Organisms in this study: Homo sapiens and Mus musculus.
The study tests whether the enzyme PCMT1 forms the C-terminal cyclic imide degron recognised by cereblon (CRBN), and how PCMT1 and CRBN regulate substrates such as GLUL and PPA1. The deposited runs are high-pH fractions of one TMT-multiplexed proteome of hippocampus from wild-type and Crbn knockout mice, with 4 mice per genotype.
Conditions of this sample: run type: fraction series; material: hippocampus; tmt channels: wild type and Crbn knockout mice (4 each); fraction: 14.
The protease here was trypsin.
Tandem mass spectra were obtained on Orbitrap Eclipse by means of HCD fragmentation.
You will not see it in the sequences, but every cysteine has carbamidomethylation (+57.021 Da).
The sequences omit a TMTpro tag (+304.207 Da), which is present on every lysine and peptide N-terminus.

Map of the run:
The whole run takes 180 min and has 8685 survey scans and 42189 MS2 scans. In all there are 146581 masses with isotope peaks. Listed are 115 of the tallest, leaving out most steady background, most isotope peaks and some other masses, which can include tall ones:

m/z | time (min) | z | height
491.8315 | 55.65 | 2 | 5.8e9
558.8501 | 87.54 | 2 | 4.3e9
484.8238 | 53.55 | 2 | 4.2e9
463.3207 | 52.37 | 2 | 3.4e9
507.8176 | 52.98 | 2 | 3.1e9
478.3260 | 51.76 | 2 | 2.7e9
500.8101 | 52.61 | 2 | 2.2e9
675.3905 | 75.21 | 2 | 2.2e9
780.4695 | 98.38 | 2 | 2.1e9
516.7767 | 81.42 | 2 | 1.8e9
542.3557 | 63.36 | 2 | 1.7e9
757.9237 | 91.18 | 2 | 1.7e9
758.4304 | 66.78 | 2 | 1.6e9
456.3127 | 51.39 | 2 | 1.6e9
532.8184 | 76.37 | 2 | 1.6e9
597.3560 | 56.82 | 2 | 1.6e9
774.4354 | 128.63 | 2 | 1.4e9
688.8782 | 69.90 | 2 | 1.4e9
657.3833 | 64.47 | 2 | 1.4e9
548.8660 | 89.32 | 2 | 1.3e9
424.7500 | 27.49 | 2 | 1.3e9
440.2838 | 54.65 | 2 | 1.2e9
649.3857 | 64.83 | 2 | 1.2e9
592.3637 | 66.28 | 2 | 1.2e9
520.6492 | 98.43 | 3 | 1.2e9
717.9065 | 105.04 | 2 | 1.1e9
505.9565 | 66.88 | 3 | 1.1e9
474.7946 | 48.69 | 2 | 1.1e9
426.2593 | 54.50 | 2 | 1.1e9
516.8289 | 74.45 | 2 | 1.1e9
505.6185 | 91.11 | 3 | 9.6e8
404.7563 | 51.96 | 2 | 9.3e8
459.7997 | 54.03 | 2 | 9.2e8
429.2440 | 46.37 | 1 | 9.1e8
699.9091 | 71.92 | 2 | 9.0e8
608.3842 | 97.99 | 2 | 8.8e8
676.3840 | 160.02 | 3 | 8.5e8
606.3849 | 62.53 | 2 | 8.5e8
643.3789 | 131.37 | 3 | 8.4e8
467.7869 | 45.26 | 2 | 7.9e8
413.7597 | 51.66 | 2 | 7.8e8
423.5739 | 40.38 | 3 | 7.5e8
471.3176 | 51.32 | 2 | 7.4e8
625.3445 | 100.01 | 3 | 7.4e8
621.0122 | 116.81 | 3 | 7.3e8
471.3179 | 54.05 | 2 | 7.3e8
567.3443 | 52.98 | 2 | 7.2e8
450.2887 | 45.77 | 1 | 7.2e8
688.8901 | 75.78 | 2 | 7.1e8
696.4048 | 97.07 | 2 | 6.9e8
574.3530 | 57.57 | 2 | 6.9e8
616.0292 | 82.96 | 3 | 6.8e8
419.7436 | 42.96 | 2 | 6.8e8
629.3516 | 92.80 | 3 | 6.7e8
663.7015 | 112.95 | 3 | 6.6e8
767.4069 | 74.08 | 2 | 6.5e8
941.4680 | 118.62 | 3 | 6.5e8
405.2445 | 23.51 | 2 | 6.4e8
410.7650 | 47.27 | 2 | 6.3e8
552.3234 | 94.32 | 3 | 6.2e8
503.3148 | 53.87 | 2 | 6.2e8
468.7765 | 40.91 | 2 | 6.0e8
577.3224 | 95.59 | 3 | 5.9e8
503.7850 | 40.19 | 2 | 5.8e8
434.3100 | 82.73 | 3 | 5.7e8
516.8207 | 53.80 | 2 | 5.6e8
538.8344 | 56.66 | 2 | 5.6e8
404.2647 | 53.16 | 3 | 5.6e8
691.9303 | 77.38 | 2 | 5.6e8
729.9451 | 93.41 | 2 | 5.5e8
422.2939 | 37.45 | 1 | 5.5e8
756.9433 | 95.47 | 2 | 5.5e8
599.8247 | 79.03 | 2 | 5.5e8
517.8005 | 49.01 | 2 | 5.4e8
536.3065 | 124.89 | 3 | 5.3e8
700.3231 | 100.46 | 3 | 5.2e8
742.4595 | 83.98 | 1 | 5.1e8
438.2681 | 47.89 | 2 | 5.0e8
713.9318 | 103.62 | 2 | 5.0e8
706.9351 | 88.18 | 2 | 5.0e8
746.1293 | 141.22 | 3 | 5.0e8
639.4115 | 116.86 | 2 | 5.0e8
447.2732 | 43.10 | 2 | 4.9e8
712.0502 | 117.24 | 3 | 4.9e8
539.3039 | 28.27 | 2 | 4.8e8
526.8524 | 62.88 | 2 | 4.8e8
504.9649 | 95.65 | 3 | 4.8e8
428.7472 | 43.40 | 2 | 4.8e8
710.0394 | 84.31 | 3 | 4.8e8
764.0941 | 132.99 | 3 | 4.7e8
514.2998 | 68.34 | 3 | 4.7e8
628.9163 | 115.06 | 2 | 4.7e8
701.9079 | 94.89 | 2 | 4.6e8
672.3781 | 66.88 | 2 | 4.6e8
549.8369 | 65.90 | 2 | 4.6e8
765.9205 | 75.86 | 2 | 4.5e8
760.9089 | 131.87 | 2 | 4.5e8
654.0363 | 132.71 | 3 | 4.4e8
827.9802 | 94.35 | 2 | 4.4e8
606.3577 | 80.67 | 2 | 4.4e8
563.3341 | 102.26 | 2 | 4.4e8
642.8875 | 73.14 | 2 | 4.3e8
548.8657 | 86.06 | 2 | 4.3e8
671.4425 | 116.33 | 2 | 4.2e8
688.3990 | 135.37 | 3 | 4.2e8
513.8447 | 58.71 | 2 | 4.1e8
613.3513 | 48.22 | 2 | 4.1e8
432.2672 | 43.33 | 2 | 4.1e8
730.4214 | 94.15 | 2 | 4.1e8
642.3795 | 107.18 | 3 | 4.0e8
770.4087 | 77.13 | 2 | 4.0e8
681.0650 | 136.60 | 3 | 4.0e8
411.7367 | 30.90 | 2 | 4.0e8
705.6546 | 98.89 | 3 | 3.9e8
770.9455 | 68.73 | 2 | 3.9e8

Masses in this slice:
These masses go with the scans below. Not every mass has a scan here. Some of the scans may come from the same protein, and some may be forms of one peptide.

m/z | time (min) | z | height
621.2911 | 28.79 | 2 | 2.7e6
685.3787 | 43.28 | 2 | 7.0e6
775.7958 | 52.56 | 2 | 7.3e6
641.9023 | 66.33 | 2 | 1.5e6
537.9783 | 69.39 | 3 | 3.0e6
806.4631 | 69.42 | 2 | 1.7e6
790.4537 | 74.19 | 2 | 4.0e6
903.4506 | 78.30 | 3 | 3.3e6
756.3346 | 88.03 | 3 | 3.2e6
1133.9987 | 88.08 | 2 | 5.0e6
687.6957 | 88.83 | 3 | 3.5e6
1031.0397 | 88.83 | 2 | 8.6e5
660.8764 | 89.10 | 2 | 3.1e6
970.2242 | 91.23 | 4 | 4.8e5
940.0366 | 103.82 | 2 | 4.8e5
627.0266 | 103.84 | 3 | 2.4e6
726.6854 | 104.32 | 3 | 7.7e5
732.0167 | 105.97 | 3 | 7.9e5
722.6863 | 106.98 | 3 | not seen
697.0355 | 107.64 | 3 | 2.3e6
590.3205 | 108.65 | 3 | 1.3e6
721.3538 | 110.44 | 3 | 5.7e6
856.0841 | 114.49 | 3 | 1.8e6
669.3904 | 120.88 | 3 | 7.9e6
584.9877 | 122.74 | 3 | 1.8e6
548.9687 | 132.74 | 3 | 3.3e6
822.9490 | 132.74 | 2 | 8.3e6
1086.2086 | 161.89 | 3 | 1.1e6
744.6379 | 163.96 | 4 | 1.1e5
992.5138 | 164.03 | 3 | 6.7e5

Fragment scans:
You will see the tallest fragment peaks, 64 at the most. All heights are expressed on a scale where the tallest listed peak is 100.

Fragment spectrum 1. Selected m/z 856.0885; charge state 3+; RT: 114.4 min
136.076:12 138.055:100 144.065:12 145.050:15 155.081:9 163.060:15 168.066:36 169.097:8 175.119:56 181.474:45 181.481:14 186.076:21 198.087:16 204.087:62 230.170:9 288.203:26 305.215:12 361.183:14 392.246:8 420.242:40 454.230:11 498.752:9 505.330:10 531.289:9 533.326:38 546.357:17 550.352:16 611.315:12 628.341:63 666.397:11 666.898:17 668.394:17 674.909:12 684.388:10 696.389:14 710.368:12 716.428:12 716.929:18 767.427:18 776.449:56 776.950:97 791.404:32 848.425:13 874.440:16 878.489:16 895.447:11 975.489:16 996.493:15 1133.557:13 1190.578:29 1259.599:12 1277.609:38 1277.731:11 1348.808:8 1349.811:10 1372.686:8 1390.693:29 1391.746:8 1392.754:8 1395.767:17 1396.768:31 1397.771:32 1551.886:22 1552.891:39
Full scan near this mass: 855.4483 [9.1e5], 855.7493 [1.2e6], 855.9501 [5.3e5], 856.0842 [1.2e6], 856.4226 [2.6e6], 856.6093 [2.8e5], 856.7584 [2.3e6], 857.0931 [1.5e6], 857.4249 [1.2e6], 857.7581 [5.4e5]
Fragment annotation: 175.119 (y1), 288.203 (y2), 138.055 (oxonium HexNAc fragment), 144.065 (oxonium HexNAc fragment), 168.066 (oxonium HexNAc-2H2O), 186.076 (oxonium HexNAc-H2O), 204.087 (oxonium HexNAc), 674.909 (Y0(2+)), 776.449 (Y1(2+)), 1348.808 (Y0), 1551.886 (Y1), 305.215 (tag ion), 776.950 (Y1(2+) 13C), 1349.811 (Y0 13C), 1552.891 (Y1 13C)
Top candidate: NVTSILELR, glycosylated (about 1216 Da of glycan, composition uncertain), taking the precursor as the M+1 isotope peak (prob. 90%)
From: Teneurin-2 (Tenm2, Q9WTS5)

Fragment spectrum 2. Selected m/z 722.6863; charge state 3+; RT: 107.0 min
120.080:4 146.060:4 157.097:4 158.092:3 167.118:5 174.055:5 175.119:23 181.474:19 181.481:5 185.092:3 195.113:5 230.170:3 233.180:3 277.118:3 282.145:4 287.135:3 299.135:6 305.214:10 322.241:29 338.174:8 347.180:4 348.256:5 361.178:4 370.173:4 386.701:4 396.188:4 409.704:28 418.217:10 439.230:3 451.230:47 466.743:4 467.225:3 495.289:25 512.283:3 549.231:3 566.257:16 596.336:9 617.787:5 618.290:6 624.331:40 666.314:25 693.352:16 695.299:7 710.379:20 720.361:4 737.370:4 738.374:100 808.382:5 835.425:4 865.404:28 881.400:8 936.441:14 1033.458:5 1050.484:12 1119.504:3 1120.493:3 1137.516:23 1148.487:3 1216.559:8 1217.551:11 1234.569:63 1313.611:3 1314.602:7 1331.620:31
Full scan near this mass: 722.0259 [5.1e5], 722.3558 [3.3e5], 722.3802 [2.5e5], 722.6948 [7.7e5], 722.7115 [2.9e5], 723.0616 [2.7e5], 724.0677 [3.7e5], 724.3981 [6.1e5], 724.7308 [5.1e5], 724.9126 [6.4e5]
Fragment annotation: 175.119 (y1), 451.230 (y3), 566.257 (y4), 695.299 (y5), 808.382 (y6), 865.404 (y7), 936.441 (y8), 1050.484 (y9), 1137.516 (y10), 1234.569 (y11), 617.787 (y11(2+)), 1331.620 (y12), 666.314 (y12(2+)), 495.289 (b1), 624.331 (b2), 738.374 (b3), 835.425 (b4), 158.092 (y1-NH3), 287.135 (y2-NH3), 549.231 (y4-NH3), 1033.458 (y9-NH3), 1119.504 (y10-H2O), 1120.493 (y10-NH3), 1216.559 (y11-H2O), 1217.551 (y11-NH3), 1313.611 (y12-H2O), 1314.602 (y12-NH3), 720.361 (b3-H2O), 596.336 (a2), 710.379 (a3), 157.097 (int PS-CO), 167.118 (int PP-CO), 185.092 (int PS), 195.113 (int PP), 277.118 (int FE), 282.145 (int PPS), 299.135 (int PSN), 370.173 (int PSNA), 396.188 (int PPSN), 467.225 (int PPSNA), 120.080 (imm(F)), 305.214 (tag ion), 618.290 (y11(2+) 13C)
Top candidate: W[Trp->Kynurenin]ENPPPSNAGLEDFER (prob. 90%)
From: cAMP-dependent protein kinase catalytic subunit beta (Prkacb, P68181)

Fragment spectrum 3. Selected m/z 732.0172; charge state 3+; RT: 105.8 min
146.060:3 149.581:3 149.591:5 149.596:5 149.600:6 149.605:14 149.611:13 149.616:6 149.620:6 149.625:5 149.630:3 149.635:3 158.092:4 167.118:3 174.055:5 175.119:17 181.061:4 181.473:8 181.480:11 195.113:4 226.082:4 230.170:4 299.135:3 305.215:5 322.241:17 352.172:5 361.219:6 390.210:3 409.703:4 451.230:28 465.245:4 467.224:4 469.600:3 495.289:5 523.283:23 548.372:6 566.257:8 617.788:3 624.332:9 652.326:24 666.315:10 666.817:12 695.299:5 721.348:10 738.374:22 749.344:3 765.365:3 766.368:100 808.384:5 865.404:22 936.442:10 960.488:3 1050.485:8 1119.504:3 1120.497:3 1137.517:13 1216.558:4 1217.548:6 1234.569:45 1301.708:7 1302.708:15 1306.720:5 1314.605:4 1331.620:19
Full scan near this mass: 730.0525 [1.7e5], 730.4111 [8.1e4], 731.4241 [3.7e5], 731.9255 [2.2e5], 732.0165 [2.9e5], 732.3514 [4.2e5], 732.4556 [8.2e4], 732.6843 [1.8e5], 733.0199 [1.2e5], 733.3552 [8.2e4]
Relative to scan 2, the neutral mass is about 27.99 Da heavier. The peaks in common include scan 2's y7, y8, y9, y10, y11, y11(2+), y12 and y12(2+). Moved by the same mass: scan 2's b1 to 523.283, b2 to 652.326, b3 to 766.368.
Fragment annotation: 175.119 (y1), 451.230 (y3), 566.257 (y4), 695.299 (y5), 808.384 (y6), 865.404 (y7), 936.442 (y8), 1050.485 (y9), 1137.517 (y10), 1234.569 (y11), 617.788 (y11(2+)), 1331.620 (y12), 666.315 (y12(2+)), 523.283 (b1), 652.326 (b2), 766.368 (b3), 158.092 (y1-NH3), 1119.504 (y10-H2O), 1120.497 (y10-NH3), 1216.558 (y11-H2O), 1217.548 (y11-NH3), 1314.605 (y12-NH3), 749.344 (b3-NH3), 495.289 (a1), 624.332 (a2), 738.374 (a3), 167.118 (int PP-CO), 195.113 (int PP), 299.135 (int PSN), 467.224 (int PPSNA), 305.215 (tag ion), 666.817 (y12(2+) 13C)
Top candidate: W[Dioxidation]ENPPPSNAGLEDFER (prob. 90%)
From: cAMP-dependent protein kinase catalytic subunit beta (Prkacb, P68181)

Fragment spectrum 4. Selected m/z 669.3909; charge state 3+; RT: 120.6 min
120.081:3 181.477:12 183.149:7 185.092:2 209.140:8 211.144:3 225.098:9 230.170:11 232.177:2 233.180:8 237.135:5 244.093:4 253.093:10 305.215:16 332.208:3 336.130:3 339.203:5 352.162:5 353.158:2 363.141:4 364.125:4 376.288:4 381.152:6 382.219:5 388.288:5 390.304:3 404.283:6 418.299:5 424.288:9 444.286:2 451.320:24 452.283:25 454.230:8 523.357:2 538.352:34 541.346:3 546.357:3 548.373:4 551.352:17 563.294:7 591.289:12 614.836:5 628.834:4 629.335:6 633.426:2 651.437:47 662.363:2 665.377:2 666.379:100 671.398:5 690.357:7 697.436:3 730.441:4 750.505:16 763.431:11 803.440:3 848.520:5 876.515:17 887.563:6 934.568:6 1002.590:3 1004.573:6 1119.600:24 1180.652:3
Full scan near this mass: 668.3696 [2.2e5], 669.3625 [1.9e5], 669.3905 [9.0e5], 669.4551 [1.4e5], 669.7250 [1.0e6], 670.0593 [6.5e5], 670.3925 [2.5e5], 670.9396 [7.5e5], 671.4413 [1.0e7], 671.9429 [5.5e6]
Fragment annotation: 451.320 (y1), 538.352 (y2), 651.437 (y3), 750.505 (y4), 887.563 (y5), 444.286 (y5(2+)), 1002.590 (y6), 452.283 (b1), 551.352 (b2), 666.379 (b3), 763.431 (b4), 876.515 (b5), 1004.573 (b6), 1119.600 (b7), 628.834 (b8(2+)), 633.426 (y3-H2O), 424.288 (a1), 523.357 (a2), 848.520 (a5), 183.149 (int PI-CO), 209.140 (int HV-CO), 211.144 (int PI), 225.098 (int DH-CO), 237.135 (int HV), 244.093 (int QD), 253.093 (int DH), 339.203 (int PIQ), 352.162 (int DHV), 381.152 (int QDH), 454.230 (int DPIQ), 591.289 (int PIQDH), 690.357 (int PIQDHV), 120.081 (imm(F)), 305.215 (tag ion), 629.335 (b8(2+) 13C)
Top candidate: FVDPIQDHVLSK (prob. 99%)
From: Afadin (Afdn, Q9QZQ1)

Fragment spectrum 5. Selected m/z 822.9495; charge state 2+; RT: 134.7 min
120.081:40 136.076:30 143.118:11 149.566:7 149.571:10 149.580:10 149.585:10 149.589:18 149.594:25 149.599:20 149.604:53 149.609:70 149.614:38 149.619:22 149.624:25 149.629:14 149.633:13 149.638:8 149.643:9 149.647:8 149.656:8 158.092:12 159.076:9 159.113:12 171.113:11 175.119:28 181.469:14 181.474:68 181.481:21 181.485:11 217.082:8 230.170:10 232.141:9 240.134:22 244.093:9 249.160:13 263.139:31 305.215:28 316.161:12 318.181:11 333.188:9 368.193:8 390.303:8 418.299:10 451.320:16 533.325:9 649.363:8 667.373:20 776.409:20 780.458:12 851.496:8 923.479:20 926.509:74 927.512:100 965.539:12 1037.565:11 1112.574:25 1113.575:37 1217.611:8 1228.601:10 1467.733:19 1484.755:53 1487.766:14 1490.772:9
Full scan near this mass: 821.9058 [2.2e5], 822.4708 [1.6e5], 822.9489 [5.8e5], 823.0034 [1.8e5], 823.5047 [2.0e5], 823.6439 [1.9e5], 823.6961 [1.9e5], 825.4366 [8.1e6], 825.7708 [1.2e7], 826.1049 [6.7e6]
Fragment annotation: 175.119 (y1), 232.141 (y2), 333.188 (y3), 926.509 (y8), 1112.574 (y10), 418.299 (b1), 533.325 (b2), 776.409 (b5), 923.479 (b6), 158.092 (y1-NH3), 316.161 (y3-NH3), 390.303 (a1), 244.093 (int ADG), 318.181 (int GFL), 120.081 (imm(F)), 136.076 (imm(Y)), 305.215 (tag ion)
Top candidate: LDADGFLYITGR (prob. 99%)
From: Long-chain-fatty-acid--CoA ligase ACSBG1 (Acsbg1, Q99PU5)

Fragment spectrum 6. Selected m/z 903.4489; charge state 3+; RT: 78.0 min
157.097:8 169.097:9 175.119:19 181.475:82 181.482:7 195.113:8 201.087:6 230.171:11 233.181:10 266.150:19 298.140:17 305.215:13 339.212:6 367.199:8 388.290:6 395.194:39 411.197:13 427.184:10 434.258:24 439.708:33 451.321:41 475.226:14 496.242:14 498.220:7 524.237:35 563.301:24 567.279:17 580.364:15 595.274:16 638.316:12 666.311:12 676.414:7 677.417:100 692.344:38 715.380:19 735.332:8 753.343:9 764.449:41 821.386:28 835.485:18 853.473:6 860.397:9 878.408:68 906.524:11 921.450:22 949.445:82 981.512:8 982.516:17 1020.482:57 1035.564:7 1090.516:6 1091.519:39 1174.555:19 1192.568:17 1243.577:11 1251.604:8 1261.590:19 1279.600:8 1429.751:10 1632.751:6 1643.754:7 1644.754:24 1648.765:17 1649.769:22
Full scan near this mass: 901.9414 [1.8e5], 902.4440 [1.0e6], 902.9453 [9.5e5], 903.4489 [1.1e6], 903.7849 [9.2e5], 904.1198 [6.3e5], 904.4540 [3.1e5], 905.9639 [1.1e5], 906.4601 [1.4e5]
Fragment annotation: 451.321 (y1), 580.364 (y2), 677.417 (y3), 339.212 (y3(2+)), 764.449 (y4), 835.485 (y5), 906.524 (y6), 1035.564 (y7), 1429.751 (y11), 715.380 (y11(2+)), 434.258 (b1), 563.301 (b2), 692.344 (b3), 821.386 (b4), 878.408 (b5), 949.445 (b6), 1020.482 (b7), 1091.519 (b8), 1192.568 (b9), 1279.600 (b10), 860.397 (b5-H2O), 1174.555 (b9-H2O), 1261.590 (b10-H2O), 921.450 (a6), 1251.604 (a10), 169.097 (int PA), 195.113 (int PP), 201.087 (int AE), 266.150 (int PPA), 298.140 (int PAE), 395.194 (int PPAE), 427.184 (int PAEE), 498.220 (int PAEEA), 524.237 (int PPAEE), 595.274 (int PPAEEA), 305.215 (tag ion)
Top candidate: EEEEGAAATSPPAEEAASPEK (prob. 99%)
From: Neurofilament heavy polypeptide (Nefh, P19246)

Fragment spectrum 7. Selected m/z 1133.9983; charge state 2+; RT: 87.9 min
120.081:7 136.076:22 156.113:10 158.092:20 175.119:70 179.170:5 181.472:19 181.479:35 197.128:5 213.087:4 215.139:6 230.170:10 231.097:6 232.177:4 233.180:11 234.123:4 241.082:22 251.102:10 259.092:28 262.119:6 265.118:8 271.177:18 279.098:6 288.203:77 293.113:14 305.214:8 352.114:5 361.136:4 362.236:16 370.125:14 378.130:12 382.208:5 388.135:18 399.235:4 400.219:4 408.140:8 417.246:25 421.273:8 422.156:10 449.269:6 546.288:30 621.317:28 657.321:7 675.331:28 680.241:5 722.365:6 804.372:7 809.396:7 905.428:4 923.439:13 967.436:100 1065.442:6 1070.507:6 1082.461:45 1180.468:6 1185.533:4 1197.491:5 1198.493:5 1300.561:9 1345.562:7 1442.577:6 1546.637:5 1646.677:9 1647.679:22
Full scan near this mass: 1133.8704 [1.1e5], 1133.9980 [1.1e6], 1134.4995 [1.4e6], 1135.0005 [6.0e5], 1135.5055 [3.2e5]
Fragment annotation: 175.119 (y1), 288.203 (y2), 417.246 (y3), 546.288 (y4), 675.331 (y5), 804.372 (y6), 967.436 (y7), 1082.461 (y8), 1197.491 (y9), 1646.677 (y13), 362.236 (b1), 449.269 (b2), 621.317 (b4), 722.365 (b5), 809.396 (b6), 923.439 (b7), 1070.507 (b8), 1185.533 (b9), 1300.561 (b10), 158.092 (y1-NH3), 271.177 (y2-NH3), 399.235 (y3-H2O), 400.219 (y3-NH3), 657.321 (y5-H2O), 1065.442 (y8-NH3), 1180.468 (y9-NH3), 905.428 (b7-H2O), 421.273 (a2), 231.097 (int EE-CO), 234.123 (int NF-CO), 241.082 (int EE-H2O), 251.102 (int DY-CO), 259.092 (int EE), 262.119 (int NF), 265.118 (int YE-CO), 279.098 (int DY), 293.113 (int YE), 361.136 (int SGDT), 370.125 (int EEE-H2O), 378.130 (int FDD), 388.135 (int EEE), 408.140 (int DYE), 422.156 (int YEE), 120.081 (imm(F)), 136.076 (imm(Y)), 305.214 (tag ion), 1198.493 (y9 13C)
Top candidate: GSGDTSNFDDYEEEEIR (prob. 99%)
From: cAMP-dependent protein kinase catalytic subunit beta (Prkacb, P68181)

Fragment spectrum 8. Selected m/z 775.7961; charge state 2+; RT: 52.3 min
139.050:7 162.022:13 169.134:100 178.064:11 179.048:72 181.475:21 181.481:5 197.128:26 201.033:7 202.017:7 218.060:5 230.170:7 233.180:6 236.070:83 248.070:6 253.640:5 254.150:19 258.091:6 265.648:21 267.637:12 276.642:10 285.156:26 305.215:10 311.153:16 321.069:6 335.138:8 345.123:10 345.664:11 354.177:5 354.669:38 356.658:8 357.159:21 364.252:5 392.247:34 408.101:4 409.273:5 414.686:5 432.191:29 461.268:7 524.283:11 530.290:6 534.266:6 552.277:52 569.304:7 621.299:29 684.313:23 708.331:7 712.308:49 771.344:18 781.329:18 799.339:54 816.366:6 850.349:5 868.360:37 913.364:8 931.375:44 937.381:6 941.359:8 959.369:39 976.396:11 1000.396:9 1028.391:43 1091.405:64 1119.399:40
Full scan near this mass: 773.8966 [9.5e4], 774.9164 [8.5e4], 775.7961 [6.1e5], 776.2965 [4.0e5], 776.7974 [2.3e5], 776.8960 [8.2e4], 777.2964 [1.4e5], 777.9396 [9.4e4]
Fragment annotation: 179.048 (y1), 236.070 (y2), 335.138 (y3), 432.191 (y4), 392.247 (b1), 552.277 (b2), 712.308 (b3), 799.339 (b4), 959.369 (b5), 1119.399 (b6), 218.060 (y2-H2O), 534.266 (b2-H2O), 781.329 (b4-H2O), 941.359 (b5-H2O), 364.252 (a1), 524.283 (a2), 684.313 (a3), 771.344 (a4), 931.375 (a5), 1091.405 (a6), 169.134 (int PV-CO), 197.128 (int PV), 248.070 (int CS), 254.150 (int PVG), 258.091 (int CP), 321.069 (int CC), 357.159 (int CPV), 408.101 (int CCS), 305.215 (tag ion)
Top candidate: SCCSCCPVGC (prob. 99%)
From: Metallothionein-1 (Mt1, P02802) (or a close relative)

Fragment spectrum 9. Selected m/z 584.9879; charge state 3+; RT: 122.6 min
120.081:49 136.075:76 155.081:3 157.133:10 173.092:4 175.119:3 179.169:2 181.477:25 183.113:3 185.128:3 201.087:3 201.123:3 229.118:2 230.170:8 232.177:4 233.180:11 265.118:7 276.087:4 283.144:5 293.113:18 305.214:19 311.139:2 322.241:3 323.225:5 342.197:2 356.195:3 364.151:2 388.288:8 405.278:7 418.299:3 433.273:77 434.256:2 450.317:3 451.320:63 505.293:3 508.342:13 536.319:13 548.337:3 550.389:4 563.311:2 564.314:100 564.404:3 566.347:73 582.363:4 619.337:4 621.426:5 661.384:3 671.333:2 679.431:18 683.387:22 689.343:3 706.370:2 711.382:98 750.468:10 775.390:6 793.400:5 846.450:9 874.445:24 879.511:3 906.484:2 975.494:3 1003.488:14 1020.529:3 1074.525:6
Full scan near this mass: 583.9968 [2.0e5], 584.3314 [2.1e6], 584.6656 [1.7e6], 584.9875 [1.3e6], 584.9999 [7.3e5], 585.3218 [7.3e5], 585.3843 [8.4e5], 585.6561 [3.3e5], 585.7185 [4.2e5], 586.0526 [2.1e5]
Fragment annotation: 451.320 (y1), 566.347 (y2), 679.431 (y3), 750.468 (y4), 879.511 (y5), 433.273 (b1), 564.314 (b2), 711.382 (b3), 874.445 (b4), 1003.488 (b5), 1074.525 (b6), 548.337 (y2-H2O), 405.278 (a1), 536.319 (a2), 683.387 (a3), 846.450 (a4), 975.494 (a5), 157.133 (int AL-CO), 173.092 (int EA-CO), 185.128 (int AL), 201.087 (int EA), 201.123 (int LD-CO), 229.118 (int LD), 265.118 (int YE-CO), 283.144 (int FY-CO), 293.113 (int YE), 311.139 (int FY), 364.151 (int YEA), 120.081 (imm(F)), 136.075 (imm(Y)), 305.214 (tag ion)
Top candidate: QMFYEALDK (prob. 99%)
From: Long-chain-fatty-acid--CoA ligase ACSBG1 (Acsbg1, Q99PU5)

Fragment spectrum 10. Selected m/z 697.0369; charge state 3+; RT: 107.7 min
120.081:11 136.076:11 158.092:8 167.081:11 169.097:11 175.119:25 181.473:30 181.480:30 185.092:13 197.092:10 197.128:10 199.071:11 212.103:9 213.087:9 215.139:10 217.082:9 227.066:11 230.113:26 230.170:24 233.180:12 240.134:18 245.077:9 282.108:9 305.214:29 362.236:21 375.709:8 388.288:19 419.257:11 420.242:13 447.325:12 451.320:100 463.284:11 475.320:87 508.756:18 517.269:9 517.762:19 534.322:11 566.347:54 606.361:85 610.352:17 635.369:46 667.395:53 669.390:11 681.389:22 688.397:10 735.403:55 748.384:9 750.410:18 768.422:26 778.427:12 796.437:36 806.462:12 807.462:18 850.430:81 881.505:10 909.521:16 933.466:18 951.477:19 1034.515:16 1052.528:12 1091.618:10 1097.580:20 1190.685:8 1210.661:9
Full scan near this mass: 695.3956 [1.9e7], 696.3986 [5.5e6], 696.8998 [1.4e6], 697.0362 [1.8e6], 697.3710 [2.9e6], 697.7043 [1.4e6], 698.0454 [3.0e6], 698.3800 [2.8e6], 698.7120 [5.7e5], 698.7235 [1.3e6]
Fragment annotation: 451.320 (y1), 566.347 (y2), 667.395 (y3), 796.437 (y4), 909.521 (y5), 362.236 (b1), 475.320 (b2), 606.361 (b3), 735.403 (b4), 850.430 (b5), 951.477 (b6), 1052.528 (b7), 778.427 (y4-H2O), 933.466 (b6-H2O), 1034.515 (b7-H2O), 447.325 (a2), 199.071 (int DT-H2O), 212.103 (int TQ-H2O), 217.082 (int DT), 227.066 (int ED-H2O), 230.113 (int TQ), 245.077 (int ED), 305.214 (tag ion)
Top candidate: GLMEDTTQLETDK (prob. 99%)
From: Tumor necrosis factor receptor superfamily member 21 (Tnfrsf21, Q9EPU5)

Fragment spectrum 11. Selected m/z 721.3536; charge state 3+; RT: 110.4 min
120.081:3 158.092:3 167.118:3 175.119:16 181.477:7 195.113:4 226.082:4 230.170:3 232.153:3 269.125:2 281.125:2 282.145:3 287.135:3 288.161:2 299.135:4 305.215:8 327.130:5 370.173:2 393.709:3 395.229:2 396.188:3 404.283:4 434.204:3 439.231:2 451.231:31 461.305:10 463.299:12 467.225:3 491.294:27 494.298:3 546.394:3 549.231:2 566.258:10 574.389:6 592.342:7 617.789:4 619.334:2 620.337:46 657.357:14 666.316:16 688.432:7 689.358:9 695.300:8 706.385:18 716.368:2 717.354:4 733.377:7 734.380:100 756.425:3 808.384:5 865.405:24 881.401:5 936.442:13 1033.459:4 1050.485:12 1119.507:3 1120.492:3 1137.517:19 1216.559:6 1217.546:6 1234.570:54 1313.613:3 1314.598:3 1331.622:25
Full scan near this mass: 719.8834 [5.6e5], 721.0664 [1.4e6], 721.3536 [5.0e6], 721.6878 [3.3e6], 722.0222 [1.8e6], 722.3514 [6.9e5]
Against scan 2, this peptide measures about 4.00 Da lighter. The peaks in common include that scan's y7, y8, y9, y10, y11, y11(2+), y12 and y12(2+). Shifted by that mass: that scan's b1 to 491.294, b2 to 620.337, b3 to 734.380.
Fragment annotation: 175.119 (y1), 451.231 (y3), 566.258 (y4), 695.300 (y5), 808.384 (y6), 865.405 (y7), 936.442 (y8), 1050.485 (y9), 1137.517 (y10), 1234.570 (y11), 617.789 (y11(2+)), 1331.622 (y12), 666.316 (y12(2+)), 491.294 (b1), 620.337 (b2), 734.380 (b3), 158.092 (y1-NH3), 287.135 (y2-NH3), 434.204 (y3-NH3), 549.231 (y4-NH3), 1033.459 (y9-NH3), 1119.507 (y10-H2O), 1120.492 (y10-NH3), 1216.559 (y11-H2O), 1217.546 (y11-NH3), 1313.613 (y12-H2O), 1314.598 (y12-NH3), 716.368 (b3-H2O), 717.354 (b3-NH3), 463.299 (a1), 592.342 (a2), 706.385 (a3), 167.118 (int PP-CO), 195.113 (int PP), 281.125 (int PSN-H2O), 282.145 (int PPS), 299.135 (int PSN), 370.173 (int PSNA), 396.188 (int PPSN), 467.225 (int PPSNA), 120.081 (imm(F)), 305.215 (tag ion)
Top candidate: WENPPPSNAGLEDFER (prob. 99%)
From: cAMP-dependent protein kinase catalytic subunit beta (Prkacb, P68181)

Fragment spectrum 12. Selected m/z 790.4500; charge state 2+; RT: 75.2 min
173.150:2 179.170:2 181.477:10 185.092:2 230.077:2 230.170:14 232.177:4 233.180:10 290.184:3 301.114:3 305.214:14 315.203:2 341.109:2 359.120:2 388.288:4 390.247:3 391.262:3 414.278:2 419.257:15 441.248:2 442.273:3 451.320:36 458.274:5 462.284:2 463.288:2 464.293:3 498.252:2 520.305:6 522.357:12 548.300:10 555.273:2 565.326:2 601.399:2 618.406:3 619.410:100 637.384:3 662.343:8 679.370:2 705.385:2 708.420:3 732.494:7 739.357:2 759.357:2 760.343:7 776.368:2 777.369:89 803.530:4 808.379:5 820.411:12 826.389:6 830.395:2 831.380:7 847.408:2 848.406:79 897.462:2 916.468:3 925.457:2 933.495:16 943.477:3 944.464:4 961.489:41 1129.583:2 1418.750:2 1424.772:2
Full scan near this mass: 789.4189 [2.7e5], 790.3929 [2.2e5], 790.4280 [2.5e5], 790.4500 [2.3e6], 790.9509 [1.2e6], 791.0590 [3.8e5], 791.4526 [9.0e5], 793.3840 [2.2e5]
Fragment annotation: 451.320 (y1), 522.357 (y2), 619.410 (y3), 732.494 (y4), 803.530 (y5), 419.257 (b1), 548.300 (b2), 662.343 (b3), 777.369 (b4), 848.406 (b5), 961.489 (b6), 1129.583 (b8), 601.399 (y3-H2O), 759.357 (b4-H2O), 760.343 (b4-NH3), 830.395 (b5-H2O), 831.380 (b5-NH3), 943.477 (b6-H2O), 944.464 (b6-NH3), 391.262 (a1), 520.305 (a2), 820.411 (a5), 933.495 (a6), 230.077 (int ND), 301.114 (int NDA), 341.109 (int END-H2O), 359.120 (int END), 305.214 (tag ion)
Top candidate: NENDAIPAK (prob. 99%)
From: Afadin (Afdn, Q9QZQ1)

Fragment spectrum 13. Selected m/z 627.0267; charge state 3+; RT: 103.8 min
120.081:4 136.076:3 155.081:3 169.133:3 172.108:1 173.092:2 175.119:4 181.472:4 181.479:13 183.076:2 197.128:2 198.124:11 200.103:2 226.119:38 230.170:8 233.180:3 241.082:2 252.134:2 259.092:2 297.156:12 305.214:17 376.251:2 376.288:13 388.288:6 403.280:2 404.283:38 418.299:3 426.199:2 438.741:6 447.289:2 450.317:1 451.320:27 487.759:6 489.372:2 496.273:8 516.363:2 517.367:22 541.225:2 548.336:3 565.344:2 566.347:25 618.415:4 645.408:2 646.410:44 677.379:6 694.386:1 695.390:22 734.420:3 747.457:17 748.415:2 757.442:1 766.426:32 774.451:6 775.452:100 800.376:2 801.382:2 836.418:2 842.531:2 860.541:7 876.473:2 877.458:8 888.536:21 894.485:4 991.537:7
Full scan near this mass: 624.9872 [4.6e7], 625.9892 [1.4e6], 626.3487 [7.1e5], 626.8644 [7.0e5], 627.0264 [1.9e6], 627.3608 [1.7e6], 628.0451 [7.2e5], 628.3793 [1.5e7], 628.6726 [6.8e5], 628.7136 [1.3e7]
Fragment annotation: 451.320 (y1), 566.347 (y2), 695.390 (y3), 766.426 (y4), 894.485 (y5), 991.537 (y6), 496.273 (y6(2+)), 404.283 (b1), 517.367 (b2), 646.410 (b3), 775.452 (b4), 888.536 (b5), 548.336 (y2-H2O), 677.379 (y3-H2O), 748.415 (y4-H2O), 876.473 (y5-H2O), 877.458 (y5-NH3), 438.741 (y5-H2O(2+)), 487.759 (y6-NH3(2+)), 757.442 (b4-H2O), 376.288 (a1), 489.372 (a2), 618.415 (a3), 747.457 (a4), 860.541 (a5), 172.108 (int QA-CO), 198.124 (int PQ-CO), 200.103 (int QA), 226.119 (int PQ), 241.082 (int EE-H2O), 259.092 (int EE), 297.156 (int PQA), 426.199 (int PQAE), 541.225 (int PQAED), 305.214 (tag ion)
Top candidate: VIEEIPQAEDK (prob. 99%)
From: Tumor necrosis factor receptor superfamily member 21 (Tnfrsf21, Q9EPU5)

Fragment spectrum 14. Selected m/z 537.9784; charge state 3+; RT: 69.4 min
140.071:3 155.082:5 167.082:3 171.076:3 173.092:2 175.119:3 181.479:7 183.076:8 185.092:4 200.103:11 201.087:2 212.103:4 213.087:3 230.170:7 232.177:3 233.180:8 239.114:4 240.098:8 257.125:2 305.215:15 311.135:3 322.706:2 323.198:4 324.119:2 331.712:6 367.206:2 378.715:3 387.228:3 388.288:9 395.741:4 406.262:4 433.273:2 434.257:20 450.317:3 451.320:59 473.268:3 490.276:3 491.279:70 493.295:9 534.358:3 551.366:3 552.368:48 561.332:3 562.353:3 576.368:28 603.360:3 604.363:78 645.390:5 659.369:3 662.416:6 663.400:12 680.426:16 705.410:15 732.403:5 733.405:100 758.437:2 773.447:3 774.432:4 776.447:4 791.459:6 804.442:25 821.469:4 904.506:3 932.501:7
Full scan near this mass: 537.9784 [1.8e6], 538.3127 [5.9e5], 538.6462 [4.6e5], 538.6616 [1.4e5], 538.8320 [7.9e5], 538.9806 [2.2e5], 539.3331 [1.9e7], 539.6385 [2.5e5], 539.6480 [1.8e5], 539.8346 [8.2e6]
Fragment annotation: 451.320 (y1), 552.368 (y2), 680.426 (y3), 561.332 (y7(2+)), 434.257 (b1), 491.279 (b2), 604.363 (b3), 733.405 (b4), 804.442 (b5), 932.501 (b6), 534.358 (y2-H2O), 662.416 (y3-H2O), 663.400 (y3-NH3), 331.712 (y3-H2O(2+)), 791.459 (y4-NH3), 395.741 (y4-H2O(2+)), 473.268 (b2-H2O), 406.262 (a1), 576.368 (a3), 705.410 (a4), 776.447 (a5), 904.506 (a6), 173.092 (int EA-CO), 183.076 (int EA-H2O), 200.103 (int AQ), 201.087 (int EA), 257.125 (int QQ), 305.215 (tag ion)
Top candidate: EGLEAQQTK (prob. 99%)
From: Mitochondrial potassium channel (Ccdc51, Q3URS9)

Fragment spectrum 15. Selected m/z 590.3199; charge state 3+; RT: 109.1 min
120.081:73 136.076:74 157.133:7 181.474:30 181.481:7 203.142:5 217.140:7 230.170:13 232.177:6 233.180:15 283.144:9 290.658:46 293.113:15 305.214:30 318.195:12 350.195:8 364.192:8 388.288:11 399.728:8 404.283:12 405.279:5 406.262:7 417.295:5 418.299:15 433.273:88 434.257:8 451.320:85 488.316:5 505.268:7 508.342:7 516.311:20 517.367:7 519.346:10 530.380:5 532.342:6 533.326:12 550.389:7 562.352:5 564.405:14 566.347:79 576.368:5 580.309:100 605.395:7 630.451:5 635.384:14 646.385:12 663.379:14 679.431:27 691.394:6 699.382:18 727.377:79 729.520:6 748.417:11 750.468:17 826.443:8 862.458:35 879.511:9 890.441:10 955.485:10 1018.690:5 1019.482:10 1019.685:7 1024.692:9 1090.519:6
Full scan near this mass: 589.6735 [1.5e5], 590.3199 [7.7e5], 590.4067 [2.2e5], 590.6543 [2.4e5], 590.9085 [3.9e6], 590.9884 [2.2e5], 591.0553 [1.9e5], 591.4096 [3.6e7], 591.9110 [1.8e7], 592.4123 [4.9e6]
Relative to scan 9, the neutral mass is about 16.00 Da heavier. Shared peaks include scan 9's b1, y1, y2, y3, y4 and y5. Shifted by that mass: scan 9's b2 to 580.309, b3 to 727.377, b4 to 890.441, b5 to 1019.482, b6 to 1090.519.
Fragment annotation: 451.320 (y1), 566.347 (y2), 679.431 (y3), 750.468 (y4), 879.511 (y5), 433.273 (b1), 580.309 (b2), 727.377 (b3), 890.441 (b4), 1019.482 (b5), 1090.519 (b6), 516.311 (b2-CH4SO), 663.379 (b3-CH4SO), 826.443 (b4-CH4SO), 955.485 (b5-CH4SO), 405.279 (a1), 699.382 (a3), 293.113 (int YE), 120.081 (imm(F)), 136.076 (imm(Y)), 305.214 (tag ion)
Top candidate: QM[Oxidation]FYEALDK (prob. 99%)
From: Long-chain-fatty-acid--CoA ligase ACSBG1 (Acsbg1, Q99PU5)

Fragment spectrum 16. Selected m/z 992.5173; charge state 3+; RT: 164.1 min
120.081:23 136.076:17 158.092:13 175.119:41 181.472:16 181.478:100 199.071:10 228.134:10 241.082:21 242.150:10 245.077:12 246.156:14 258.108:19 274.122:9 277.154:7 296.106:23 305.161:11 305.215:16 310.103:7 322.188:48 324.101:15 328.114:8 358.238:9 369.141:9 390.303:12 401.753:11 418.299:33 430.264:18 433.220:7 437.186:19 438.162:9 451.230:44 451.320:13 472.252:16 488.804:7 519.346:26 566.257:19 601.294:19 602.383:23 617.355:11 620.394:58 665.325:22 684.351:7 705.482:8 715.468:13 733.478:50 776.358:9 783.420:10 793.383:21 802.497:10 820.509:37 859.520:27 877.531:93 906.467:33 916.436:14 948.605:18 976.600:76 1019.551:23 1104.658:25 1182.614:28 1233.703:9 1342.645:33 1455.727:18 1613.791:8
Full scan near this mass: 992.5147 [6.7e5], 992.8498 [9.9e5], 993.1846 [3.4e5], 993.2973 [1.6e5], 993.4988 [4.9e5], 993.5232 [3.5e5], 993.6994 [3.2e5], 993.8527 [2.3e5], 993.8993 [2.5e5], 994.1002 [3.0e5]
Fragment annotation: 175.119 (y1), 322.188 (y2), 451.230 (y3), 566.257 (y4), 665.325 (y5), 793.383 (y6), 906.467 (y7), 1019.551 (y8), 1182.614 (y9), 1342.645 (y10), 1455.727 (y11), 1613.791 (y13), 418.299 (b1), 519.346 (b2), 620.394 (b3), 733.478 (b4), 820.509 (b5), 877.531 (b6), 976.600 (b7), 1104.658 (b8), 1233.703 (b9), 158.092 (y1-NH3), 305.161 (y2-NH3), 433.220 (y3-H2O), 776.358 (y6-NH3), 602.383 (b3-H2O), 715.468 (b4-H2O), 802.497 (b5-H2O), 859.520 (b6-H2O), 390.303 (a1), 705.482 (a4), 948.605 (a7), 228.134 (int VQ), 242.150 (int LQ), 245.077 (int DE), 258.108 (int QE), 274.122 (int LC), 277.154 (int YL), 296.106 (int CY-CO), 324.101 (int CY), 437.186 (int LCY), 120.081 (imm(F)), 136.076 (imm(Y)), 305.215 (tag ion)
Top candidate: LTTLSGVQEESALCYLLQVDEFR (prob. 99%)
From: Cleavage and polyadenylation specificity factor subunit 2 (Cpsf2, O35218)

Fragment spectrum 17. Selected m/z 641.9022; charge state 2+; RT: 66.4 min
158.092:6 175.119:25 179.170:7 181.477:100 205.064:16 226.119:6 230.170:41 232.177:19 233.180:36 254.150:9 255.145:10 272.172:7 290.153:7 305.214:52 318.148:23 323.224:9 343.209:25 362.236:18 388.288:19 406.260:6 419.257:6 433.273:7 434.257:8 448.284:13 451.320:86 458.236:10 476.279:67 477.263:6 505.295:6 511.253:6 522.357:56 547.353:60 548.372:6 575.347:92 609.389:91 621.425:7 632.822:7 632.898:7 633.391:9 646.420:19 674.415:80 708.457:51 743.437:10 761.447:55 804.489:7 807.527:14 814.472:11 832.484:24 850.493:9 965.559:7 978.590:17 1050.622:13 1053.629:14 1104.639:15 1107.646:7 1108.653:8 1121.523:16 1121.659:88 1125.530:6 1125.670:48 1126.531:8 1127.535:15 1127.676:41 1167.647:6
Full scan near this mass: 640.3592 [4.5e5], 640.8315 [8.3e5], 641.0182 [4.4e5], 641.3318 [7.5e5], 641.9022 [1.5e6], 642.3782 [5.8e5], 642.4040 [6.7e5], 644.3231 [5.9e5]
Fragment annotation: none
Top candidate: unassigned

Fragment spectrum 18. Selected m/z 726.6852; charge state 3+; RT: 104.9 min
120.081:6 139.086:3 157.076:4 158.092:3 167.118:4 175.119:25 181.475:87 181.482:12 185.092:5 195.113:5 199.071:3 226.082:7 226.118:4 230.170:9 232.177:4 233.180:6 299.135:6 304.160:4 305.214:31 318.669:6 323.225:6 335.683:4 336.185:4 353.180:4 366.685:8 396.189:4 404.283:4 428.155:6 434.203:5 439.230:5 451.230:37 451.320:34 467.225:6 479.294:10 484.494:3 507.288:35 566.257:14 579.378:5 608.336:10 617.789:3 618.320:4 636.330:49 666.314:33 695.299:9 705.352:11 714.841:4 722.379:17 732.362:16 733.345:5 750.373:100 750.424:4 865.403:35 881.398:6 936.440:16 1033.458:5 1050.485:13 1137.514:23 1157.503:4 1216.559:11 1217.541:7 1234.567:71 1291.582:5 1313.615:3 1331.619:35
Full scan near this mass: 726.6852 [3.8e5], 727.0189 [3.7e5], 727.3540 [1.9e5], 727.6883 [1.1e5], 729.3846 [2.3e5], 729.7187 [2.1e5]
Compared with scan 11, this peptide measures about 15.99 Da heavier. The peaks in common include that scan's y7, y8, y9, y10, y11, y11(2+), y12 and y12(2+). Moved by the same mass: scan 11's b1 to 507.288, b2 to 636.330, b3 to 750.373.
Fragment annotation: 175.119 (y1), 304.160 (y2), 451.230 (y3), 226.118 (y3(2+)), 566.257 (y4), 695.299 (y5), 865.403 (y7), 936.440 (y8), 1050.485 (y9), 1137.514 (y10), 1234.567 (y11), 617.789 (y11(2+)), 1331.619 (y12), 666.314 (y12(2+)), 714.841 (y13(2+)), 507.288 (b1), 636.330 (b2), 750.373 (b3), 158.092 (y1-NH3), 434.203 (y3-NH3), 1033.458 (y9-NH3), 1216.559 (y11-H2O), 1217.541 (y11-NH3), 1313.615 (y12-H2O), 618.320 (b2-H2O), 732.362 (b3-H2O), 733.345 (b3-NH3), 479.294 (a1), 608.336 (a2), 722.379 (a3), 167.118 (int PP-CO), 185.092 (int PS), 195.113 (int PP), 299.135 (int PSN), 396.189 (int PPSN), 467.225 (int PPSNA), 120.081 (imm(F)), 305.214 (tag ion)
Top candidate: W[Oxidation]ENPPPSNAGLEDFER (prob. 90%)
From: cAMP-dependent protein kinase catalytic subunit beta (Prkacb, P68181)

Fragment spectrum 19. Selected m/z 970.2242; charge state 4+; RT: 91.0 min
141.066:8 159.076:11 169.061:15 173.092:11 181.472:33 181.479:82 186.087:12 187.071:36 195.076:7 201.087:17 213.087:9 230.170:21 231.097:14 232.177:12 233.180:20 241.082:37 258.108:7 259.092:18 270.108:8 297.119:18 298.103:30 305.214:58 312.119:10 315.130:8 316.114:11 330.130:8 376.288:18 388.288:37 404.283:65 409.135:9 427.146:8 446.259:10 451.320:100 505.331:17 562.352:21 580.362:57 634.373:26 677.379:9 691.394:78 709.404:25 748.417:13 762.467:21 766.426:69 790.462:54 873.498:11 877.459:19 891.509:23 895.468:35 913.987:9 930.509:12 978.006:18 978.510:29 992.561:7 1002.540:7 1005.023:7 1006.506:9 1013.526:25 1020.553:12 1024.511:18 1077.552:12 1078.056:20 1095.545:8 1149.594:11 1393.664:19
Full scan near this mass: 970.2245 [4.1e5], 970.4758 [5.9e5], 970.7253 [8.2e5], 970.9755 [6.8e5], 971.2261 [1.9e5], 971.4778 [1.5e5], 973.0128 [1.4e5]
Fragment annotation: 451.320 (y1), 580.362 (y2), 709.404 (y3), 766.426 (y4), 895.468 (y5), 1024.511 (y6), 1095.545 (y7), 404.283 (b1), 505.331 (b2), 634.373 (b3), 691.394 (b4), 790.462 (b5), 891.509 (b6), 1020.553 (b7), 1149.594 (b8), 1393.664 (b10), 978.006 (b12(2+)), 1013.526 (b13(2+)), 1077.552 (b14(2+)), 562.352 (y2-H2O), 748.417 (y4-H2O), 877.459 (y5-H2O), 1006.506 (y6-H2O), 873.498 (b6-H2O), 1002.540 (b7-H2O), 376.288 (a1), 762.467 (a5), 992.561 (a7), 159.076 (int EG-CO), 169.061 (int EG-H2O), 173.092 (int EA-CO), 186.087 (int QG), 187.071 (int EG), 201.087 (int EA), 213.087 (int TE-H2O), 231.097 (int TE), 241.082 (int EE-H2O), 258.108 (int QE), 259.092 (int EE), 297.119 (int GQE-H2O), 298.103 (int EGE-H2O), 312.119 (int EEA-H2O), 315.130 (int GQE), 316.114 (int EGE), 330.130 (int EEA), 677.379 (int EDK), 305.214 (tag ion), 978.510 (b12(2+) 13C), 1078.056 (b14(2+) 13C)
Top candidate: VTEGVTEEEDKEAQGQEGEEAEEGEEK (prob. 99%)
From: Neurofilament heavy polypeptide (Nefh, P19246)

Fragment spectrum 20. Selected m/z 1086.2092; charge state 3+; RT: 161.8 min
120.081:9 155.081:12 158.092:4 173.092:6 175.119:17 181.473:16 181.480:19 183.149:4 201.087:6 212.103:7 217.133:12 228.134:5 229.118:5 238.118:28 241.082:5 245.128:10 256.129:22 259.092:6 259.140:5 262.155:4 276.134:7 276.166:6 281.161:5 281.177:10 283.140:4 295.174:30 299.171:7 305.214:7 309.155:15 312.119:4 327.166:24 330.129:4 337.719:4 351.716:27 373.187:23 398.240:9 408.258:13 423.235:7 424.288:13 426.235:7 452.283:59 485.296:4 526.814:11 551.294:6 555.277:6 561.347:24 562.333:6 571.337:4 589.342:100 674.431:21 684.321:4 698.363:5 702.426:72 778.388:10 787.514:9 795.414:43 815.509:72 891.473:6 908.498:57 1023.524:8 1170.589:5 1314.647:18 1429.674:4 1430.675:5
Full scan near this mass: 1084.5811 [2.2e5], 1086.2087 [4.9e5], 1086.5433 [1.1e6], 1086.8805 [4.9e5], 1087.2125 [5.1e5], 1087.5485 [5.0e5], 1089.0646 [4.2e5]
Fragment annotation: 175.119 (y1), 276.166 (y2), 423.235 (y3), 551.294 (y4), 698.363 (y5), 795.414 (y6), 908.498 (y7), 1023.524 (y8), 1170.589 (y9), 1314.647 (y11), 1429.674 (y12), 452.283 (b1), 589.342 (b2), 295.174 (b2(2+)), 702.426 (b3), 351.716 (b3(2+)), 815.509 (b4), 408.258 (b4(2+)), 485.296 (b6(2+)), 571.337 (b8(2+)), 158.092 (y1-NH3), 259.140 (y2-NH3), 778.388 (y6-NH3), 891.473 (y7-NH3), 526.814 (b7-H2O(2+)), 562.333 (b8-H2O(2+)), 424.288 (a1), 561.347 (a2), 674.431 (a3), 787.514 (a4), 155.081 (int PG), 173.092 (int TA), 201.087 (int EA), 217.133 (int PF-CO), 229.118 (int VE), 238.118 (int PGT-H2O), 241.082 (int EE-H2O), 245.128 (int PF), 256.129 (int PGT), 259.092 (int EE), 276.134 (int FQ), 312.119 (int EEA-H2O), 327.166 (int PGTA), 330.129 (int EEA), 373.187 (int PFQ), 426.235 (int PGTAV), 555.277 (int PGTAVE), 120.081 (imm(F)), 305.214 (tag ion), 1430.675 (y12 13C)
Top candidate: FHLLPGTAVEEAEEDGSFDLPFQFTR (prob. 99%)
From: Cdc42 effector protein 2 (Cdc42ep2, Q8JZX9)

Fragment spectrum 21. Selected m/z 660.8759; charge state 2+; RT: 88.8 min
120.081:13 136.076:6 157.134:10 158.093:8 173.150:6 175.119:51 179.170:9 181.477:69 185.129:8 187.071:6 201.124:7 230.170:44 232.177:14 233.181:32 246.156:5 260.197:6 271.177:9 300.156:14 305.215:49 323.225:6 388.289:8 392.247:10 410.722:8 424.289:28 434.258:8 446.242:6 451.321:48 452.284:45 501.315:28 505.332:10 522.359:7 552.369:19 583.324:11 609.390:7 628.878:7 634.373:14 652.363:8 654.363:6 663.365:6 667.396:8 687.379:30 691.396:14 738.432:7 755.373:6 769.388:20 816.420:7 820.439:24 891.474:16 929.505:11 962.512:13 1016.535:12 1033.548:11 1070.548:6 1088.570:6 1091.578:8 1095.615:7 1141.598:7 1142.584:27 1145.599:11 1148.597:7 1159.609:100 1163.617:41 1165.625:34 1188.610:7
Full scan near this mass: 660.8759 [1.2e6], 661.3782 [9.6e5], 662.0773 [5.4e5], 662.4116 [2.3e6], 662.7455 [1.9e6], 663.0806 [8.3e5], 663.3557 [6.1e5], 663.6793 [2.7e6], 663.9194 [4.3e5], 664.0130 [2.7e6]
Fragment annotation: 175.119 (y1), 501.315 (y5), 687.379 (y7), 816.420 (y8), 929.505 (y9), 392.247 (b1), 505.332 (b2), 634.373 (b3), 691.396 (b4), 820.439 (b5), 891.474 (b6), 962.512 (b7), 1033.548 (b8), 158.093 (y1-NH3), 271.177 (y2-NH3), 652.363 (prec-NH3(2+)), 300.156 (int LEG), 305.215 (tag ion)
Top candidate: SLEGEAAALR (prob. 99%)
From: Neurofilament heavy polypeptide (Nefh, P19246)

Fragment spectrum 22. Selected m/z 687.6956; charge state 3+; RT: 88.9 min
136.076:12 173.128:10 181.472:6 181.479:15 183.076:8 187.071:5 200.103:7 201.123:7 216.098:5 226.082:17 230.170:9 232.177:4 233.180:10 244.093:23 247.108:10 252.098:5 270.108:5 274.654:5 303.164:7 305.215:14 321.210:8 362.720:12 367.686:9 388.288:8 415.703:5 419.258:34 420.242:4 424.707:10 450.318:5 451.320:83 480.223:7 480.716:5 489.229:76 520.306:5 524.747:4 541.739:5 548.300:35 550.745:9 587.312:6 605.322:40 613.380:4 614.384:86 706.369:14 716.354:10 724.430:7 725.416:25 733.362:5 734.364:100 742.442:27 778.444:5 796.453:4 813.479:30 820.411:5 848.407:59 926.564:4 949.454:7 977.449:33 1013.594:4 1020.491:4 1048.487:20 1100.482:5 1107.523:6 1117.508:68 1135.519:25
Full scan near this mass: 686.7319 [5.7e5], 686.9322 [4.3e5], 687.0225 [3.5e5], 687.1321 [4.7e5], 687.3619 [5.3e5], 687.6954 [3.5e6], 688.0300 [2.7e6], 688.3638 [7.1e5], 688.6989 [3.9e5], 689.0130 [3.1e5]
Fragment annotation: 451.320 (y1), 614.384 (y2), 742.442 (y3), 813.479 (y4), 926.564 (y5), 1013.594 (y6), 419.258 (b1), 548.300 (b2), 605.322 (b3), 734.364 (b4), 848.407 (b5), 977.449 (b6), 1048.487 (b7), 1135.519 (b8), 724.430 (y3-H2O), 725.416 (y3-NH3), 796.453 (y4-NH3), 587.312 (b3-H2O), 716.354 (b4-H2O), 1117.508 (b8-H2O), 520.306 (a2), 706.369 (a4), 820.411 (a5), 949.454 (a6), 1020.491 (a7), 1107.523 (a8), 173.128 (int SL-CO), 187.071 (int EG), 200.103 (int AQ), 201.123 (int SL), 216.098 (int EN-CO), 226.082 (int EN-H2O), 244.093 (int EN), 136.076 (imm(Y)), 305.215 (tag ion)
Top candidate: NEGENEASLAQYK (prob. 99%)
From: Small ribosomal subunit protein mS35 (Mrps35, Q8BJZ4)

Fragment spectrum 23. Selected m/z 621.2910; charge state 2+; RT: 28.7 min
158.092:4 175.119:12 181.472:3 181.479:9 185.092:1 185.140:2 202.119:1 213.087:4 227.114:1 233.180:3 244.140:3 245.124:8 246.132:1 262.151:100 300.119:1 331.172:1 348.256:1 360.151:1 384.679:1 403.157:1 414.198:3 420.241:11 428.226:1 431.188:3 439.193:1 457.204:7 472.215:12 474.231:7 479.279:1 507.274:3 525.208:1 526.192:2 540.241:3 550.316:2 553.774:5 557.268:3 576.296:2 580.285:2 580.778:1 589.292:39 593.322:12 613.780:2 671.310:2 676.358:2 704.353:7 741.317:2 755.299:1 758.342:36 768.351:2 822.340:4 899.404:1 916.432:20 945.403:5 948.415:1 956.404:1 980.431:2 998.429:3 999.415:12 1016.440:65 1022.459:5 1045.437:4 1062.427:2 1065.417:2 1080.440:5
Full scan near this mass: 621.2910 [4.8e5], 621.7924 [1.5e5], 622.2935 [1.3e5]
Fragment annotation: 175.119 (y1), 262.151 (y2), 474.231 (y4), 822.340 (y7), 420.241 (b1), 507.274 (b2), 768.351 (b4), 980.431 (b6), 158.092 (y1-NH3), 244.140 (y2-H2O), 245.124 (y2-NH3), 360.151 (y3-NH3), 457.204 (y4-NH3), 557.268 (y5-CH4SO), 671.310 (y6-CH4SO), 758.342 (y7-CH4SO), 403.157 (y7-NH3(2+)), 704.353 (b4-CH4SO), 916.432 (b6-CH4SO), 479.279 (a2), 593.322 (a3), 589.292 (prec-CH4SO(2+)), 300.119 (int PDS)
Top candidate: DSNM[Oxidation]PDSR (prob. 98%)
From: Long-chain-fatty-acid--CoA ligase ACSBG1 (Acsbg1, Q99PU5)

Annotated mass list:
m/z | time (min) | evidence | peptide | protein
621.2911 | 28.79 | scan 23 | DSNM[Oxidation]PDSR | Acsbg1
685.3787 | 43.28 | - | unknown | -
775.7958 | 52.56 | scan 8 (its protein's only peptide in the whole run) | SCCSCCPVGC | Mt1 (or a close relative) (rests on one peptide)
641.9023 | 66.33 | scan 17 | unknown | -
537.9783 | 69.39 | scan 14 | EGLEAQQTK | Ccdc51
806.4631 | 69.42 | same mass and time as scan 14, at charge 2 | EGLEAQQTK | Ccdc51
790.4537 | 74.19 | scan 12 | NENDAIPAK | Afdn
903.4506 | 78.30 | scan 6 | EEEEGAAATSPPAEEAASPEK | Nefh
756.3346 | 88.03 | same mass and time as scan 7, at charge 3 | GSGDTSNFDDYEEEEIR | Prkacb
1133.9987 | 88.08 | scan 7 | GSGDTSNFDDYEEEEIR | Prkacb
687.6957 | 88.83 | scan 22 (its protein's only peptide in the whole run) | NEGENEASLAQYK | Mrps35 (rests on one peptide)
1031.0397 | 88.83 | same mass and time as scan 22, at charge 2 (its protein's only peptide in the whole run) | NEGENEASLAQYK | Mrps35 (rests on one peptide)
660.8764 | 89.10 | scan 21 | SLEGEAAALR | Nefh
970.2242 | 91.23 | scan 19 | VTEGVTEEEDKEAQGQEGEEAEEGEEK | Nefh
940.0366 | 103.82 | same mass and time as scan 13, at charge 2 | VIEEIPQAEDK | Tnfrsf21
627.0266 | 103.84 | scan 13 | VIEEIPQAEDK | Tnfrsf21
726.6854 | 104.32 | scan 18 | W[Oxidation]ENPPPSNAGLEDFER | Prkacb
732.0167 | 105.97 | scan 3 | W[Dioxidation]ENPPPSNAGLEDFER | Prkacb
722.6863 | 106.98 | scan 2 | W[Trp->Kynurenin]ENPPPSNAGLEDFER | Prkacb
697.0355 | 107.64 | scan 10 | GLMEDTTQLETDK | Tnfrsf21
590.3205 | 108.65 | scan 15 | QM[Oxidation]FYEALDK | Acsbg1
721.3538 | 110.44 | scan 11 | WENPPPSNAGLEDFER | Prkacb
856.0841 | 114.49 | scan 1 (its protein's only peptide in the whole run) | NVTSILELR carrying about 1216 Da of N-glycan of unsettled composition, taking the precursor as the M+1 isotope peak | Tenm2 (rests on one peptide)
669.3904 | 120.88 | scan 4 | FVDPIQDHVLSK | Afdn
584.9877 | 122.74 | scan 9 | QMFYEALDK | Acsbg1
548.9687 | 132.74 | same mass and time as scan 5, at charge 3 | LDADGFLYITGR | Acsbg1
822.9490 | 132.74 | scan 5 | LDADGFLYITGR | Acsbg1
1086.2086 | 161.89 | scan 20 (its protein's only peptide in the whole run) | FHLLPGTAVEEAEEDGSFDLPFQFTR | Cdc42ep2 (rests on one peptide)
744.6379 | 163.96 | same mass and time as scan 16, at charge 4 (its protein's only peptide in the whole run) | LTTLSGVQEESALCYLLQVDEFR | Cpsf2 (rests on one peptide)
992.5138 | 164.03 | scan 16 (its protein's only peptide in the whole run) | LTTLSGVQEESALCYLLQVDEFR | Cpsf2 (rests on one peptide)

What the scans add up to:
- Scans 2, 3, 7, 11 and 18: 2 peptides of cAMP-dependent protein kinase catalytic subunit beta (Prkacb, P68181). These scans cover residues 31-46 and 321-337 of its 351 residues.
- Scans 4 and 12: 2 peptides of Afadin (Afdn, Q9QZQ1). These scans cover residues 130-138 and 499-510 of its 1820 residues.
- Scans 5, 9, 15 and 23: 3 peptides of Long-chain-fatty-acid--CoA ligase ACSBG1 (Acsbg1, Q99PU5). These scans cover residues 15-22, 104-112 and 551-562 of its 721 residues.
- Scans 6, 19 and 21: 3 peptides of Neurofilament heavy polypeptide (Nefh, P19246). These scans cover residues 122-131 and 464-511 of its 1090 residues.
- Scans 10 and 13: 2 peptides of Tumor necrosis factor receptor superfamily member 21 (Tnfrsf21, Q9EPU5). These scans cover residues 496-508 and 614-624 of its 655 residues.